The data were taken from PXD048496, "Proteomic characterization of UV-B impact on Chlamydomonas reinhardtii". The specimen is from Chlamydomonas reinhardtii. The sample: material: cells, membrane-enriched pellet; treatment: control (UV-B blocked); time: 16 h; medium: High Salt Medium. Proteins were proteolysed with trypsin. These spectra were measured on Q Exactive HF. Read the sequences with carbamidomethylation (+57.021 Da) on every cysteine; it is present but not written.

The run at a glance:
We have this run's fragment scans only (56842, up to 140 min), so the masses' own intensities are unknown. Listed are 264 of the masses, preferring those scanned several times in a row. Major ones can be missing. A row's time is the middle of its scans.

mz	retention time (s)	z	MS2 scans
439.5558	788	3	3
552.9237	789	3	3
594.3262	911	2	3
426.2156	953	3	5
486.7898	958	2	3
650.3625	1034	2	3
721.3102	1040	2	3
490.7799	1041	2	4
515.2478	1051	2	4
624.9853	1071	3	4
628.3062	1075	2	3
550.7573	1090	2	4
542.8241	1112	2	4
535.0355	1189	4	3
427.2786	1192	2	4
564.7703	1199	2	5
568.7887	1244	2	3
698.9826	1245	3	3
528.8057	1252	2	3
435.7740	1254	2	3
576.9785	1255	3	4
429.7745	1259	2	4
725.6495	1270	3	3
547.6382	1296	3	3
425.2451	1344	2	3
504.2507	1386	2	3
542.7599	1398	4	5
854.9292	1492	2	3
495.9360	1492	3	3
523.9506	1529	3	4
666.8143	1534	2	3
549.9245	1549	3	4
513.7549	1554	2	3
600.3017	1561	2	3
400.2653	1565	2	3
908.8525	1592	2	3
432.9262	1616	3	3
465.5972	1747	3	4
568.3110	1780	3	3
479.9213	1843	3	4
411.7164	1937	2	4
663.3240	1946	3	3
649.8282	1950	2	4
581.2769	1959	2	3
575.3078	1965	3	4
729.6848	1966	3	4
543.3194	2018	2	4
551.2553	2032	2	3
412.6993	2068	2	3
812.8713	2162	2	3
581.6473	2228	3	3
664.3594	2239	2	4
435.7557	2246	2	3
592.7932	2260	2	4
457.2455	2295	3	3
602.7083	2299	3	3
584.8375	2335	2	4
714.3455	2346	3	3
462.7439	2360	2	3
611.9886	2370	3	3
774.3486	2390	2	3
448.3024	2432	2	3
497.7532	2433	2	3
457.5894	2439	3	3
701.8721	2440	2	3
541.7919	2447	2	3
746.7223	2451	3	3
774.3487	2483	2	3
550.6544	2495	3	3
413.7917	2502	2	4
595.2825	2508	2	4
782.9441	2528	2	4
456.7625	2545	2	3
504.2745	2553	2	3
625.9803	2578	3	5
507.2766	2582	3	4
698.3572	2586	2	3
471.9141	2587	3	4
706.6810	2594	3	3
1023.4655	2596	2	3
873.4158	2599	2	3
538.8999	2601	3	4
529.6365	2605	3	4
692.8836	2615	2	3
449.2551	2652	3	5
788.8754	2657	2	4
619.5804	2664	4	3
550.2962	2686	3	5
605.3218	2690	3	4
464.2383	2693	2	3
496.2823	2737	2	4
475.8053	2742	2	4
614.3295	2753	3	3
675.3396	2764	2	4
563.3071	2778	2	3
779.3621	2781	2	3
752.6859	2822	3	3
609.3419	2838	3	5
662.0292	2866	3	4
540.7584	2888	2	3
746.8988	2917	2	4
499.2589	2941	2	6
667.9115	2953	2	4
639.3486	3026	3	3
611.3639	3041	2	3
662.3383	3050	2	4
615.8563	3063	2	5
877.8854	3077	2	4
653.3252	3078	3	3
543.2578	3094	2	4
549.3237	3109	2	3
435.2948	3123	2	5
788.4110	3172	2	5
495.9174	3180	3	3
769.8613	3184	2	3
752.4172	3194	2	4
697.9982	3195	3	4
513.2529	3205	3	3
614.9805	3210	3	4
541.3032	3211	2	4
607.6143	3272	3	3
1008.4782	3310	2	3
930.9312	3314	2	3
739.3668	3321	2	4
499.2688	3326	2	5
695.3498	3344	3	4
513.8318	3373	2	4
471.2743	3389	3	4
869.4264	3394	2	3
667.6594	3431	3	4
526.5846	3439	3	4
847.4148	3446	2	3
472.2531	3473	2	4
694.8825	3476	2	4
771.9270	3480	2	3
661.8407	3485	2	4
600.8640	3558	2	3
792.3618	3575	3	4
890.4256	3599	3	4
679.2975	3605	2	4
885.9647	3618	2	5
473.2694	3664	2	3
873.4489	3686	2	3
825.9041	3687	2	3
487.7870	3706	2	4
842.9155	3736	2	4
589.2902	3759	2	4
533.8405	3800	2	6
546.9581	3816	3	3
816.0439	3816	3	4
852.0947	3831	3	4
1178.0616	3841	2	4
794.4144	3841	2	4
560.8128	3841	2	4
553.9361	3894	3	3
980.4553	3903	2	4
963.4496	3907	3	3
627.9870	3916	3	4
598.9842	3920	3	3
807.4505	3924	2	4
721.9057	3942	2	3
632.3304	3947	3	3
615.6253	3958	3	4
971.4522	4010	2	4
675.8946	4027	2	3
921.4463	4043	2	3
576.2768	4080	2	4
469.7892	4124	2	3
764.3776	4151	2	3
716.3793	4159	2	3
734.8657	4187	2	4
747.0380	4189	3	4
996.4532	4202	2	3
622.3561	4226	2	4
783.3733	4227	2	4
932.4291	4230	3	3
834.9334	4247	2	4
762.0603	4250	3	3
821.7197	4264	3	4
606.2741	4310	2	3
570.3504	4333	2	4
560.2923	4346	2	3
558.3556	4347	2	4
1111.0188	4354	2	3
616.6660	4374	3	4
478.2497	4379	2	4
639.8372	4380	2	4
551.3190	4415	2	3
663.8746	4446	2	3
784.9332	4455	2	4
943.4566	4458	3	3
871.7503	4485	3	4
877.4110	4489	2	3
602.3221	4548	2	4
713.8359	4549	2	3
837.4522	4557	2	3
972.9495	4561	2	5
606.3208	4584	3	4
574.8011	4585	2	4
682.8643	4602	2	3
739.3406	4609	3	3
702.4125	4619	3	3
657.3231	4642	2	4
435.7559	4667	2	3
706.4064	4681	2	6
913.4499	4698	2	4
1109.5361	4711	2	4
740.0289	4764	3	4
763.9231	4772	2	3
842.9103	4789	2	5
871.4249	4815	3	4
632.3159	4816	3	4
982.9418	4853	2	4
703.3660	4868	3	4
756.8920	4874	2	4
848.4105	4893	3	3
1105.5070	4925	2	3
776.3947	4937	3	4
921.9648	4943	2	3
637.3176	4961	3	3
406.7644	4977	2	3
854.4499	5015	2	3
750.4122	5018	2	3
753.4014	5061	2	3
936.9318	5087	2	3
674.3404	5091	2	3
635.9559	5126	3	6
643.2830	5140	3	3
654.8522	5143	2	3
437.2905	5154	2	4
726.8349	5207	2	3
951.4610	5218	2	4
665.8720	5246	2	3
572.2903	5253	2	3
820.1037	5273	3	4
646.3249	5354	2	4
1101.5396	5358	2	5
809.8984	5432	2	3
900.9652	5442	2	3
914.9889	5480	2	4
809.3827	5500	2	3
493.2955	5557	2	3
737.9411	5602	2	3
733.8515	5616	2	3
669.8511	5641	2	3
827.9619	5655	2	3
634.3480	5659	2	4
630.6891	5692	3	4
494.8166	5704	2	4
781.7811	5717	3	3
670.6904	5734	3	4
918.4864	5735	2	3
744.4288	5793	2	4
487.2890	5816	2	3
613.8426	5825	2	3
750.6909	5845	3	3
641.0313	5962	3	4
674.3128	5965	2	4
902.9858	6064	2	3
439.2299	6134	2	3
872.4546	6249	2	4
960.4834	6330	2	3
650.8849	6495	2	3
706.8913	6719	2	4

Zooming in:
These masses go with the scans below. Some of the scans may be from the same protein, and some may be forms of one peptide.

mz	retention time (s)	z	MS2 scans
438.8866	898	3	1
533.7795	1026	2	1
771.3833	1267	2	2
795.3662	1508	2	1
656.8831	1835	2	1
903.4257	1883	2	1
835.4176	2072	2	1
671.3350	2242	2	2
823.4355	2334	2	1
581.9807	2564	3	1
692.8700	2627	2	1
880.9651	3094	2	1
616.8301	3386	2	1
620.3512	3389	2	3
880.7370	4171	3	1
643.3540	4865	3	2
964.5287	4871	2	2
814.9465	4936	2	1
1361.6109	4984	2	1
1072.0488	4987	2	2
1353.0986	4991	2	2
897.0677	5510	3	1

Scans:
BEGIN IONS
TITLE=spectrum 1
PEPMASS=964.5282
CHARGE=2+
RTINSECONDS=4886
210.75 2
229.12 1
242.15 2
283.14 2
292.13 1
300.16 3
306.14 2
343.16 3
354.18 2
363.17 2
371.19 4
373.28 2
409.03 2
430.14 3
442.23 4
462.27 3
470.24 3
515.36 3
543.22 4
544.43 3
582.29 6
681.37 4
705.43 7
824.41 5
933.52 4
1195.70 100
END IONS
Peak labels:
- 373.28: y3 +LLK
- 515.36: y5 +AA
- 1195.70: y12
- 242.15: b3 +AAV
- 371.19: b4 +E
- 442.23: b5 +A
- 229.12: internal-VE
- 283.14: internal-QPG
- 292.13: internal-YQ
- 300.16: internal-AVE
- 354.18: internal-PGQA
- 363.17: internal-AYQ
- 582.29: internal-PGQALD
Match: AAVEAYQPGQALDVAALLK
Estimated confidence: 90%
Protein: Large ribosomal subunit protein uL3c (CHLRE_48g761197v5, A8JE35)

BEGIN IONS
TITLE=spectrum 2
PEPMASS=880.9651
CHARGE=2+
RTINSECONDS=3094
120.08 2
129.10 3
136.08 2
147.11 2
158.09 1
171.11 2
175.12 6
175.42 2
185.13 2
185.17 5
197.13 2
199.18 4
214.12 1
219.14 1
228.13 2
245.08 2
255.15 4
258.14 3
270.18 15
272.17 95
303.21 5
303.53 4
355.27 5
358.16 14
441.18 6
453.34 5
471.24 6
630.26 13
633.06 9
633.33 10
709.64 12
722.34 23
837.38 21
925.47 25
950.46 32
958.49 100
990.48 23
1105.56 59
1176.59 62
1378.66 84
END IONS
Peak labels:
- 175.12: y1 +R
- 272.17: y2 +P
- 722.34: y6
- 837.38: y7 +D
- 950.46: y8 +I
- 1378.66: y13
- 270.18: b3 +VLG
- 158.09: y1-17
- 255.15: y2-17
- 185.17: a2
- 171.11: internal-LG
- 228.13: internal-QV
- 136.08: imm(Y)
Match: VLGLGGSQVIDYTADPR
Estimated confidence: 90%
Protein: Glucose-6-phosphate 1-epimerase (CHLRE_05g234651v5, A0A2K3DSM7)

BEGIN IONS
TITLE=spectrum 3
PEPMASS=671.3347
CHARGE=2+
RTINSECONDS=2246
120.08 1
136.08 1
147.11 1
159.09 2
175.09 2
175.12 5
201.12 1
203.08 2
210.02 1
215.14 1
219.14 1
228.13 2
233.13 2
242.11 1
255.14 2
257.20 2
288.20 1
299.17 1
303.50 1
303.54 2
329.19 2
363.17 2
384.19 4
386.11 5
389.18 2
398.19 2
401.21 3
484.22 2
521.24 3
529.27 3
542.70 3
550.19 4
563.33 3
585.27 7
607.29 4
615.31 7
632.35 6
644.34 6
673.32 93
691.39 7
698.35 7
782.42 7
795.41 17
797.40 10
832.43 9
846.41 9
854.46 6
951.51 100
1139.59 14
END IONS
Peak labels:
- 175.12: y1 +R
- 563.33: y4 +LQF
- 691.39: y5 +Q
- 854.46: y6 +Y
- 951.51: y7 +P
- 1139.59: y9 +ST
- 203.08: b2 +MA
- 175.09: a2
- 389.18: internal-PYQ
- 120.08: imm(F)
- 136.08: imm(Y)
Match: MASTPYQLQFR
Estimated confidence: 99%
Protein: Transmembrane 9 superfamily member (CHLRE_01g024350v5, A8HQ21)

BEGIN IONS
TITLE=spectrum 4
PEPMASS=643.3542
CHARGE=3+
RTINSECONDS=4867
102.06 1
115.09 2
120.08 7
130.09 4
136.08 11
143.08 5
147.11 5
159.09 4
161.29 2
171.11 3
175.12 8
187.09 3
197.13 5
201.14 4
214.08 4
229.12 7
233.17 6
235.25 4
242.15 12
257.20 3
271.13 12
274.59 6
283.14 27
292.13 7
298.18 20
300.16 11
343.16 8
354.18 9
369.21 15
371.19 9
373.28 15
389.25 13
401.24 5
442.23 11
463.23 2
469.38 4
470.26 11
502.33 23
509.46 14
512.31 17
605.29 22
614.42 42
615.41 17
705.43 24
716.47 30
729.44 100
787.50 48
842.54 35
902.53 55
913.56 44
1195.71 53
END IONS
The same neutral mass as scan 1, at another charge and at about the same time. Shared peaks include scan 1's b3, b4, b5, y3 and y12.
Peak labels:
- 147.11: y1 +K
- 373.28: y3 +LL
- 614.42: y6 +VAA
- 729.44: y7 +D
- 842.54: y8 +L
- 913.56: y9 +A
- 1195.71: y12 +PGQ
- 143.08: b2 +AA
- 242.15: b3 +V
- 371.19: b4 +E
- 442.23: b5 +A
- 605.29: b6 +Y
- 130.09: y1-17
- 512.31: y10-18^2+
- 115.09: a2
- 171.11: internal-AV
- 229.12: internal-VE
- 283.14: internal-QPG
- 292.13: internal-YQ
- 300.16: internal-AVE
- 354.18: internal-PGQA
- 102.06: imm(E)
- 136.08: imm(Y)
Match: AAVEAYQPGQALDVAALLK
Estimated confidence: 99%
Protein: Large ribosomal subunit protein uL3c (CHLRE_48g761197v5, A8JE35)

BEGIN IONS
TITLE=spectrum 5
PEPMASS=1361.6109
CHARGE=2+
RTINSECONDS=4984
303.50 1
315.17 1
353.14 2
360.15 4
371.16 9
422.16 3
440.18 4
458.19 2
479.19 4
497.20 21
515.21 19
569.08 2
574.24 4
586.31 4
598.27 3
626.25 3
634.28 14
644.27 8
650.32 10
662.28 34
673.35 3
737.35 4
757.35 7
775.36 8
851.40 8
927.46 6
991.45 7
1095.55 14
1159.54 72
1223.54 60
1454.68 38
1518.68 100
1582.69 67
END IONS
Peak labels:
- 650.32: y6
- 737.35: y7 +S
- 851.40: y8 +N
- 1223.54: y12
- 1582.69: y15 +PFD
- 673.35: y7-64
- 991.45: y10-64
- 1159.54: y12-64
- 1518.68: y15-64
- 371.16: b4-17
- 458.19: b5-17
- 515.21: b6-17
- 662.28: b7-17
- 775.36: b8-17
- 315.17: internal-INS
- 360.15: internal-PFD
Match: QTGTSGFINSFPFDPAGM(ox)NSPSM(ox)ATK
Estimated confidence: 60%
Protein: Chlorophyll a-b binding protein, chloroplastic (Q8S567), if the peptide is right

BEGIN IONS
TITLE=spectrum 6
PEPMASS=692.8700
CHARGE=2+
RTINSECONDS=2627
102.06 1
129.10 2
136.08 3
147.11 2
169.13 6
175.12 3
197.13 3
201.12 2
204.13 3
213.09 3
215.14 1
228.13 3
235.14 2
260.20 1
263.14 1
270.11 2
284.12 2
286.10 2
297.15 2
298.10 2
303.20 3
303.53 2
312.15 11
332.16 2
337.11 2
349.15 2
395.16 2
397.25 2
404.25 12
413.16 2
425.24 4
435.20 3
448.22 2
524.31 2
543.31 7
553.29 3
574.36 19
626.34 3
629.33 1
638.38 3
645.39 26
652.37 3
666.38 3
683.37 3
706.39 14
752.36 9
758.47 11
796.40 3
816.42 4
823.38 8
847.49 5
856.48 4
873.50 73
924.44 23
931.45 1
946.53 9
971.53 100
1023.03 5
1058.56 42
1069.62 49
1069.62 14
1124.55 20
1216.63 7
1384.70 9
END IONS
Peak labels:
- 147.11: y1 +K
- 204.13: y2 +G
- 303.20: y3 +V
- 404.25: y4 +T
- 574.36: y6 +GI
- 645.39: y7 +A
- 758.47: y8 +I
- 873.50: y9 +D
- 1069.62: y11 +PV
- 413.16: b4
- 129.10: y1-18
- 856.48: y9-17
- 298.10: b3-18
- 395.16: b4-18
- 102.06: a1
- 284.12: internal-GEP
- 312.15: internal-PVD
- 425.24: internal-PVDI
- 553.29: internal-PVDIAG
Match: EGEPVDIAGITVGK
Estimated confidence: 99%
Protein: Large ribosomal subunit protein uL3c (CHLRE_48g761197v5, A8JE35)
Apparently also in the isolation window: VAGVSPPAPSLFSR (2+), giving y1 175.12, b3 228.13, y6 706.39, y9 971.53, y10 1058.56

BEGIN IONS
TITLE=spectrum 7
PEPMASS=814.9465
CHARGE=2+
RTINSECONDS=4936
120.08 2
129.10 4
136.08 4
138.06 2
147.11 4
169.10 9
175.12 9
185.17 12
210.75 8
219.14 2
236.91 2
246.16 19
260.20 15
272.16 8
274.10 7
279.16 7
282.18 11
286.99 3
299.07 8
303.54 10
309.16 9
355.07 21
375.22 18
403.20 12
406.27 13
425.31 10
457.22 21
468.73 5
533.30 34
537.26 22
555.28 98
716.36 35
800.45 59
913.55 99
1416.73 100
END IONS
Peak labels:
- 175.12: y1 +R
- 246.16: y2 +A
- 913.55: y8
- 1416.73: y13
- 185.17: a2
Match: VLDSSDVIVQVLDAR
Estimated confidence: 90%
Protein: Nuclear/nucleolar GTPase 2 (CHLRE_07g340050v5, A0A2K3DKG5)

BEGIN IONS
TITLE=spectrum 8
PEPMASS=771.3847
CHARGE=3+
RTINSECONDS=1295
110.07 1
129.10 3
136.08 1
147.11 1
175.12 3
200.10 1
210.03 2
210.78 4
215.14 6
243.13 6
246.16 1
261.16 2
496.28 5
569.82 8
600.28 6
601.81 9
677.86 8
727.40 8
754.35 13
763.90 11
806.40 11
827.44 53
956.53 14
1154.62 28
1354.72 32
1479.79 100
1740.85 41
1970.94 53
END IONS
Peak labels:
- 175.12: y1 +R
- 246.16: y2 +A
- 827.44: y9
- 1154.62: y13
- 1354.72: y15 +AE
- 677.86: y15^2+
- 806.40: y18^2+ +DAA
- 1740.85: y19 +E
- 1970.94: y21 +TE
- 243.13: b2 +EL
- 215.14: a2
- 200.10: internal-AGA
Match: ELVTEEDAAAEAGAKPEAAAAAAR
Estimated confidence: 90%
Protein: Nuclear/nucleolar GTPase 2 (CHLRE_07g340050v5, A0A2K3DKG5)

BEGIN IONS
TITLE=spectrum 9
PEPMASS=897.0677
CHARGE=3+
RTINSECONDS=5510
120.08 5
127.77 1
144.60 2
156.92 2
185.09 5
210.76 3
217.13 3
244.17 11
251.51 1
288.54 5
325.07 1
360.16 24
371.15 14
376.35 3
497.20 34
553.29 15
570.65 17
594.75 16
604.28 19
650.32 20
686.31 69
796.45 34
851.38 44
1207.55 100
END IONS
Peak labels:
- 650.32: y6
- 851.38: y8 +NS
- 1207.55: y12
- 604.28: y12^2+
- 371.15: b4
- 497.20: b6-18
- 185.09: a2
- 360.16: internal-PFD
- 120.08: imm(F)
Match: (pyro)-QTGTSGFINSFPFDPAGMNSPSM(ox)ATK
Estimated confidence: 60%
Protein: Chlorophyll a-b binding protein, chloroplastic (Q8S567), if the peptide is right

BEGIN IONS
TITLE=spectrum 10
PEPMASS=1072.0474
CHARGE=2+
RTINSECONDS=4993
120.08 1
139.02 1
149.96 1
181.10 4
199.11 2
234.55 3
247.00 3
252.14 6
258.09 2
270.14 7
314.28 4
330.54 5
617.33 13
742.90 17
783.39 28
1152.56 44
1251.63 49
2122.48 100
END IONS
Peak labels:
- 1152.56: y10
- 1251.63: y11 +V
- 617.33: b6
- 252.14: internal-PTA-18
- 270.14: internal-PTA
- 120.08: imm(F)
Match: ISPTAFFQVNSPATCVLYK
Estimated confidence: 60%
Protein: RRM domain-containing protein (CHLRE_02g101950v5, A0A2K3E2C0), if the peptide is right

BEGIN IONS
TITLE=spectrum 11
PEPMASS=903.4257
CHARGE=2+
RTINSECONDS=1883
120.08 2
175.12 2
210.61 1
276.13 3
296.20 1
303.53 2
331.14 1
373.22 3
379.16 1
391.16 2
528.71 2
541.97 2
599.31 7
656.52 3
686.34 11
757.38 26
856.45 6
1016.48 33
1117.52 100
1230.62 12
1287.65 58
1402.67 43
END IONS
Peak labels:
- 175.12: y1 +R
- 373.22: y3 +PT
- 599.31: y5 +PE
- 686.34: y6 +S
- 757.38: y7 +A
- 856.45: y8 +V
- 1016.48: y9 +C
- 1117.52: y10 +T
- 1230.62: y11 +I
- 1287.65: y12 +G
- 1402.67: y13 +D
- 276.13: b3 +GAF
- 331.14: internal-CVA
- 391.16: internal-FQD
- 120.08: imm(F)
Match: GAFQDGITCVASPEPTR
Estimated confidence: 99%
Protein: RRM domain-containing protein (CHLRE_02g101950v5, A0A2K3E2C0)

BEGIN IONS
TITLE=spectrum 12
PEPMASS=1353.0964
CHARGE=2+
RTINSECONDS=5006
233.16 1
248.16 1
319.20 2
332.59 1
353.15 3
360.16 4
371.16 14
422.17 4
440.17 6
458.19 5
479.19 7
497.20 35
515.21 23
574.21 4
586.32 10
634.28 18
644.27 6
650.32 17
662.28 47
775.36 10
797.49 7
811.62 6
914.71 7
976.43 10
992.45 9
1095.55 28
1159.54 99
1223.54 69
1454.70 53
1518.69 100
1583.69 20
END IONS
Peak labels:
- 248.16: y2 +TK
- 319.20: y3 +A
- 650.32: y6 +PSM(ox)
- 1223.54: y12
- 371.16: b4
- 458.19: b5 +S
- 515.21: b6 +G
- 662.28: b7 +F
- 775.36: b8 +I
- 976.43: b10 +NS
- 586.32: y6-64
- 1159.54: y12-64
- 1518.69: y15-64
- 353.15: b4-18
- 440.17: b5-18
- 497.20: b6-18
- 644.27: b7-18
- 634.28: a7
- 360.16: internal-PFD
Match: (pyro)-QTGTSGFINSFPFDPAGM(ox)NSPSM(ox)ATK
Estimated confidence: 90%
Protein: Chlorophyll a-b binding protein, chloroplastic (Q8S567)

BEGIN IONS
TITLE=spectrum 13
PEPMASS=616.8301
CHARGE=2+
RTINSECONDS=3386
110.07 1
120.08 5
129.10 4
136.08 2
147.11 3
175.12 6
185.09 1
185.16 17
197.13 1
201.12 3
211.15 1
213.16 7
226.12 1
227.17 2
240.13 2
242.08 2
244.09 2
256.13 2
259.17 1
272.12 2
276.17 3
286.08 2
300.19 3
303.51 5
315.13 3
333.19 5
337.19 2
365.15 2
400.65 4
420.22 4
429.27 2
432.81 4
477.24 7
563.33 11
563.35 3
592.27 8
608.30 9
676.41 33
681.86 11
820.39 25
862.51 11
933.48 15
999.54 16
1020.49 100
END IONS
Peak labels:
- 147.11: y1 +K
- 333.19: y2 +W
- 420.22: y3 +S
- 477.24: y4 +G
- 592.27: y5 +D
- 820.39: y7 +LD
- 933.48: y8 +L
- 1020.49: y9 +S
- 213.16: b2 +LV
- 300.19: b3 +S
- 129.10: y1-18
- 185.16: a2
- 201.12: internal-SL
- 227.17: internal-LL
Match: LVSLLDDGSWK
Estimated confidence: 99%
Protein: Heterogeneous nuclear ribonucleoprotein Q acidic domain-containing protein (CHLRE_10g437450v5, A0A2K3DAA3)

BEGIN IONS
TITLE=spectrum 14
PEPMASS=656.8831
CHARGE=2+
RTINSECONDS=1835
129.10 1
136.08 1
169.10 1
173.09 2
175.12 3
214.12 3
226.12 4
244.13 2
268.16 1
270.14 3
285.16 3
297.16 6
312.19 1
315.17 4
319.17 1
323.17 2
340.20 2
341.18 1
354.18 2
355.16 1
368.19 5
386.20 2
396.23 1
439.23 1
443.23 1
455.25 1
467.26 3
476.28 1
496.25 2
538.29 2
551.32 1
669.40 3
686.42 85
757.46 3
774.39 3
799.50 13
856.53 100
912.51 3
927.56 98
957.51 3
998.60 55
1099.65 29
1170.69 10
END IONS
Peak labels:
- 175.12: y1 +R
- 476.28: y4 +TTV
- 686.42: y6 +PL
- 799.50: y7 +L
- 856.53: y8 +G
- 927.56: y9 +A
- 998.60: y10 +A
- 1099.65: y11 +T
- 1170.69: y12 +A
- 214.12: b3 +AAA
- 315.17: b4 +T
- 386.20: b5 +A
- 669.40: y6-17
- 297.16: b4-18
- 368.19: b5-18
- 439.23: b6-18
- 496.25: b7-18
- 173.09: internal-AT
- 226.12: internal-AAT-18
- 244.13: internal-AAT
- 268.16: internal-GLP
- 312.19: internal-PLT
Match: AAATAAGLPLTTVR
Estimated confidence: 99%
Protein: RRM domain-containing protein (CHLRE_02g101950v5, A0A2K3E2C0)

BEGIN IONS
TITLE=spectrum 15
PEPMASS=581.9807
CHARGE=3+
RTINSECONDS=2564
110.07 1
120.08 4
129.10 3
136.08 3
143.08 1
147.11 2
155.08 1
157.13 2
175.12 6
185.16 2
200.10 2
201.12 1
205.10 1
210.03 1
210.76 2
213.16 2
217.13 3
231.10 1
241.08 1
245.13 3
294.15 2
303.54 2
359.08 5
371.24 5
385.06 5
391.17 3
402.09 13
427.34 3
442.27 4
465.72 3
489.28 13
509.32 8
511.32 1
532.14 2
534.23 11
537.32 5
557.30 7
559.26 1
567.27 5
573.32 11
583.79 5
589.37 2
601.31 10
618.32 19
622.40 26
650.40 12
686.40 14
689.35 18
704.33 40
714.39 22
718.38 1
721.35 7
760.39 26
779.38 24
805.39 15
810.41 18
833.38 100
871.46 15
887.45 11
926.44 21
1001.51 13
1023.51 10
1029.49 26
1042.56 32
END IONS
Peak labels:
- 175.12: y1 +R
- 489.28: y4 +TVN
- 618.32: y5 +E
- 689.35: y6 +A
- 760.39: y7 +A
- 557.30: b5
- 871.46: b9
Match: GKLEEATAALAAETVNR
Estimated confidence: 90%
Protein: Myosin heavy chain (CHLRE_16g658650v5, A0A2K3CTD1)

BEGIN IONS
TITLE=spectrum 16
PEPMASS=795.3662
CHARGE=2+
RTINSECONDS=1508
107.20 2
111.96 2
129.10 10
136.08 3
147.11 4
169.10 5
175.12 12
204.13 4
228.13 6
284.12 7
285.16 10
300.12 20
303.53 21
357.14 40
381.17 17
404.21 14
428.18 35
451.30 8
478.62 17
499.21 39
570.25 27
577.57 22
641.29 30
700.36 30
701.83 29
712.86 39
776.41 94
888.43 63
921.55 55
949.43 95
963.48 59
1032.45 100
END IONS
Peak labels:
- 147.11: y1 +K
- 204.13: y2 +G
- 404.21: y4 +EA
- 949.43: y10
- 300.12: b3 +(fo)-EAA
- 357.14: b4 +G
- 428.18: b5 +A
- 499.21: b6 +A
- 570.25: b7 +A
- 641.29: b8 +A
- 129.10: y1-18
Match: (fo)-EAAGAAAAAASCGVEAGK
Estimated confidence: 90%
Protein: RRM domain-containing protein (CHLRE_02g101950v5, A0A2K3E2C0)

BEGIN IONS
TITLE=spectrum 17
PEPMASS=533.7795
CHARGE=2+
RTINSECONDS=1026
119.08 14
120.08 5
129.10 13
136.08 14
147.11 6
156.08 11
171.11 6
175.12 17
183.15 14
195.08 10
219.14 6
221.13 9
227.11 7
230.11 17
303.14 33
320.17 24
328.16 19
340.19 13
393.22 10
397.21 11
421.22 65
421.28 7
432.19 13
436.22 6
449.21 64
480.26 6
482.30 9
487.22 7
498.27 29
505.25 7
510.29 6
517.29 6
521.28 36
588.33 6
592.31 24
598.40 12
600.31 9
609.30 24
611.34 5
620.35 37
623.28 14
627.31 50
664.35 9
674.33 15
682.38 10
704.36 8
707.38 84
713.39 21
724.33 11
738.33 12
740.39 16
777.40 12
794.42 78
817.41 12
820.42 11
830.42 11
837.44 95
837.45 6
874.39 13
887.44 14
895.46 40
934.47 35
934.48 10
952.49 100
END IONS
Peak labels:
- 156.08: y1 +H
- 227.11: y2 +A
- 328.16: y3 +T
- 498.27: y5 +GL
- 627.31: y6 +E
- 740.39: y7 +I
- 837.45: y8 +P
- 230.11: b2 +TQ
- 480.26: y5-18
- 609.30: y6-18
Match: TQPIEGLTAH
Estimated confidence: 90%
Protein: Chlorophyll a-b binding protein, chloroplastic (Q8S567)

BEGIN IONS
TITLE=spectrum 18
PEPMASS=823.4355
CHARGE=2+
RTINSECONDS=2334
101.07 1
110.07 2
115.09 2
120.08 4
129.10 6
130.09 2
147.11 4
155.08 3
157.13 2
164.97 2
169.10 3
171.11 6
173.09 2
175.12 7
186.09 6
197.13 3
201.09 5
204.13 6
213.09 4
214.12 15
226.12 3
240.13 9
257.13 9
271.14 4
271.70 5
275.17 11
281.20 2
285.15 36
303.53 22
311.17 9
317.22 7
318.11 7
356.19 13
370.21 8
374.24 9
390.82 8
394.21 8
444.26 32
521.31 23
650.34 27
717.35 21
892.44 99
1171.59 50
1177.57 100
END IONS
Peak labels:
- 147.11: y1 +K
- 204.13: y2 +G
- 275.17: y3 +A
- 374.24: y4 +V
- 521.31: y5 +F
- 650.34: y6 +E
- 892.44: y9 +GNA
- 1177.57: y12 +N(deam)GI
- 214.12: b2 +VN
- 285.15: b3 +A
- 356.19: b4 +A
- 129.10: y1-18
- 130.09: y1-17
- 171.11: internal-GI
- 186.09: internal-NA
- 201.09: internal-AE
- 257.13: internal-NAA
- 370.21: internal-NAAL
- 120.08: imm(F)
Match: VNAALN(deam)GIGNAEFVAGK
Estimated confidence: 90%
Protein: RRM domain-containing protein (CHLRE_02g101950v5, A0A2K3E2C0)

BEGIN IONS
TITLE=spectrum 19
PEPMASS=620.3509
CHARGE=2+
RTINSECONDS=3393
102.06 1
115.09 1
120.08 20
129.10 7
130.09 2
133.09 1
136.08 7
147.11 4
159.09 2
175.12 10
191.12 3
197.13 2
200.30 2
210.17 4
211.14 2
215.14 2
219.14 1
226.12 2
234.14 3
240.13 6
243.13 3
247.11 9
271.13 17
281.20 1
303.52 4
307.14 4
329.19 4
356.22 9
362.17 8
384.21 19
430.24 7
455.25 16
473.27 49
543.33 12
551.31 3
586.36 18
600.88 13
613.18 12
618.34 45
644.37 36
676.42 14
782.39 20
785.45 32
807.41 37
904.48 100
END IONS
Peak labels:
- 147.11: y1 +K
- 234.14: y2 +S
- 473.27: y5 +PAA
- 586.36: y6 +L
- 785.45: y8 +AQ
- 271.13: b2 +(fo)-EL
- 384.21: b3 +L
- 455.25: b4 +A
- 129.10: y1-18
- 130.09: y1-17
- 243.13: a2
- 356.22: a3
- 240.13: internal-PAA
- 102.06: imm(E)
Match: (fo)-ELLAAQLPAASK
Estimated confidence: 90%
Protein: FAD-binding FR-type domain-containing protein (CHLRE_11g481126v5, A0A2K3D8R9)

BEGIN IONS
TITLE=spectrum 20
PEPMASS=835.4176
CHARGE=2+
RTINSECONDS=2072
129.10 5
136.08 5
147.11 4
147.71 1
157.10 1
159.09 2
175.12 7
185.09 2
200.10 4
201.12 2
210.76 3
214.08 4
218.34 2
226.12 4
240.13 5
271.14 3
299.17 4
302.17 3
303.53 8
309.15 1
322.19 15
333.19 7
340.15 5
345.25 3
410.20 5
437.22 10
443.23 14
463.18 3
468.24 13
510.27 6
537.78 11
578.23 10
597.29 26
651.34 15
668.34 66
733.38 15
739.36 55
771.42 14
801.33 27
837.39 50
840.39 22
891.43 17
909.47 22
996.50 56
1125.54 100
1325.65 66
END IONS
Peak labels:
- 147.11: y1 +K
- 468.24: y4 +YAS
- 597.29: y5 +E
- 739.36: y7 +AA
- 909.47: y9 +GI
- 996.50: y10 +S
- 1125.54: y11 +E
- 1325.65: y13 +TV
- 129.10: y1-18
- 214.08: b3-18
- 201.12: internal-SI
- 302.17: internal-SIT
- 136.08: imm(Y)
Match: GSSITVESGIAAEYASK
Estimated confidence: 99%
Protein: RRM domain-containing protein (CHLRE_02g101950v5, A0A2K3E2C0)

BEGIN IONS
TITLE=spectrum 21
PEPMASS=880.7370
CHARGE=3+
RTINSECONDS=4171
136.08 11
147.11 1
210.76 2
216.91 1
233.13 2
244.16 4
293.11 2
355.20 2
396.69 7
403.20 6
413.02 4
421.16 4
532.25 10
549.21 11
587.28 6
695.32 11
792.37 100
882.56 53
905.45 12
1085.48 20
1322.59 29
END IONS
Peak labels:
- 147.11: y1 +K
- 244.16: y2 +P
- 532.25: y4 +CQ
- 695.32: y5 +Y
- 792.37: y6 +P
- 396.69: y6^2+
- 905.45: y7 +L
- 1322.59: b12
- 355.20: y3-17
- 293.11: internal-YE
- 403.20: internal-GPFT
- 421.16: internal-PYC
- 549.21: internal-PYCQ
- 136.08: imm(Y)
Match: VGPFTNPSETYEYYSLPYCQPK
Estimated confidence: 90%
Protein: Transmembrane 9 superfamily member (CHLRE_01g024350v5, A8HQ21)

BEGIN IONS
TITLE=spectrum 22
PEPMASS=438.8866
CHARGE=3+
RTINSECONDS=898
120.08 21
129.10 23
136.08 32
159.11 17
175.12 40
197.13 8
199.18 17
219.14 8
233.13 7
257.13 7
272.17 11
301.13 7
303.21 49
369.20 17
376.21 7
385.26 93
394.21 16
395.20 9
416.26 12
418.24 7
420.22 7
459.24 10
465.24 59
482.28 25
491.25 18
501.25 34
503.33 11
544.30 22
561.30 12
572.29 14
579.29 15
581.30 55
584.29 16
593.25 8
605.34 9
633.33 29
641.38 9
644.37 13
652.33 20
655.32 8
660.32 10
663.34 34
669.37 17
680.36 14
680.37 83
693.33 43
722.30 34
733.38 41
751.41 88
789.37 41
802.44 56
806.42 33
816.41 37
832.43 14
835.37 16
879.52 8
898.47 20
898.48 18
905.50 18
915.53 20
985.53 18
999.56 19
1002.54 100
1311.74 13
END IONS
Peak labels:
- 175.12: y1 +R
- 303.21: y2 +K
- 418.24: y3 +D
- 581.30: y4 +Y
- 680.37: y5 +V
- 751.41: y6 +A
- 376.21: y6^2+
- 898.48: y7 +F
- 663.34: y5-17
- 584.29: y10-17^2+
- 120.08: imm(F)
- 136.08: imm(Y)
Match: EQSAFAVYDKR as its M+1 isotope
Estimated confidence: 90%
Protein: RRM domain-containing protein (CHLRE_02g101950v5, A0A2K3E2C0)

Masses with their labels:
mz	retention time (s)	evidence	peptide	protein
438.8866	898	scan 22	EQSAFAVYDKR as its M+1 isotope	RRM domain-containing protein (A0A2K3E2C0)
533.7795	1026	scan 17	TQPIEGLTAH	Chlorophyll a-b binding protein, chloroplastic (Q8S567)
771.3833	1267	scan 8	ELVTEEDAAAEAGAKPEAAAAAAR	Nuclear/nucleolar GTPase 2 (A0A2K3DKG5)
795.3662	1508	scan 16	(fo)-EAAGAAAAAASCGVEAGK	RRM domain-containing protein (A0A2K3E2C0)
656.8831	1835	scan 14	AAATAAGLPLTTVR	RRM domain-containing protein (A0A2K3E2C0)
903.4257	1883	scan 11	GAFQDGITCVASPEPTR	RRM domain-containing protein (A0A2K3E2C0)
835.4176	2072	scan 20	GSSITVESGIAAEYASK	RRM domain-containing protein (A0A2K3E2C0)
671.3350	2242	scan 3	MASTPYQLQFR	Transmembrane 9 superfamily member (A8HQ21)
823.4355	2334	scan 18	VNAALN(deam)GIGNAEFVAGK	RRM domain-containing protein (A0A2K3E2C0)
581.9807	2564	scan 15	GKLEEATAALAAETVNR	Myosin heavy chain (A0A2K3CTD1)
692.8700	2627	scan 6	EGEPVDIAGITVGK	Large ribosomal subunit protein uL3c (A8JE35)
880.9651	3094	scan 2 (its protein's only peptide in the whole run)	VLGLGGSQVIDYTADPR	Glucose-6-phosphate 1-epimerase (A0A2K3DSM7) (rests on one peptide)
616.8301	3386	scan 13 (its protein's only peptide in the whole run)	LVSLLDDGSWK	Heterogeneous nuclear ribonucleoprotein Q acidic domain-containing protein (A0A2K3DAA3) (rests on one peptide)
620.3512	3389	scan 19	(fo)-ELLAAQLPAASK	FAD-binding FR-type domain-containing protein (A0A2K3D8R9)
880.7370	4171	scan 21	VGPFTNPSETYEYYSLPYCQPK	Transmembrane 9 superfamily member (A8HQ21)
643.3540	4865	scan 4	AAVEAYQPGQALDVAALLK	Large ribosomal subunit protein uL3c (A8JE35)
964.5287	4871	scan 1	AAVEAYQPGQALDVAALLK	Large ribosomal subunit protein uL3c (A8JE35)
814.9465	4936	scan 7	VLDSSDVIVQVLDAR	Nuclear/nucleolar GTPase 2 (A0A2K3DKG5)
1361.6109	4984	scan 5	QTGTSGFINSFPFDPAGM(ox)NSPSM(ox)ATK (uncertain)	Chlorophyll a-b binding protein, chloroplastic (Q8S567), if the peptide is right
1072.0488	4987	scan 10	ISPTAFFQVNSPATCVLYK (uncertain)	RRM domain-containing protein (A0A2K3E2C0), if the peptide is right
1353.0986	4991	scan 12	(pyro)-QTGTSGFINSFPFDPAGM(ox)NSPSM(ox)ATK	Chlorophyll a-b binding protein, chloroplastic (Q8S567)
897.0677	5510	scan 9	(pyro)-QTGTSGFINSFPFDPAGMNSPSM(ox)ATK (uncertain)	Chlorophyll a-b binding protein, chloroplastic (Q8S567), if the peptide is right

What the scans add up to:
- Scans 1, 4 and 6: 2 peptides of Large ribosomal subunit protein uL3c (CHLRE_48g761197v5, A8JE35). These scans cover residues 131-163 of its 259 residues.
- Scans 3 and 21: 2 peptides of Transmembrane 9 superfamily member (CHLRE_01g024350v5, A8HQ21). These scans cover residues 54-75 and 94-104 of its 605 residues.
- Scans 7 and 8: 2 peptides of Nuclear/nucleolar GTPase 2 (CHLRE_07g340050v5, A0A2K3DKG5). These scans cover residues 220-234 and 509-532 of its 798 residues.
- Scans 11, 14, 16, 18, 20 and 22: 6 peptides of RRM domain-containing protein (CHLRE_02g101950v5, A0A2K3E2C0). These scans cover residues 131-147, 326-342, 361-371, 460-477, 530-543 and 667-683 of its 824 residues. Scan 10 may belong here too.
- Scans 12 and 17: 2 peptides of Chlorophyll a-b binding protein, chloroplastic (Q8S567). These scans cover residues 132-157 and 181-190 of its 222 residues. Scans 5 and 9 may belong here too.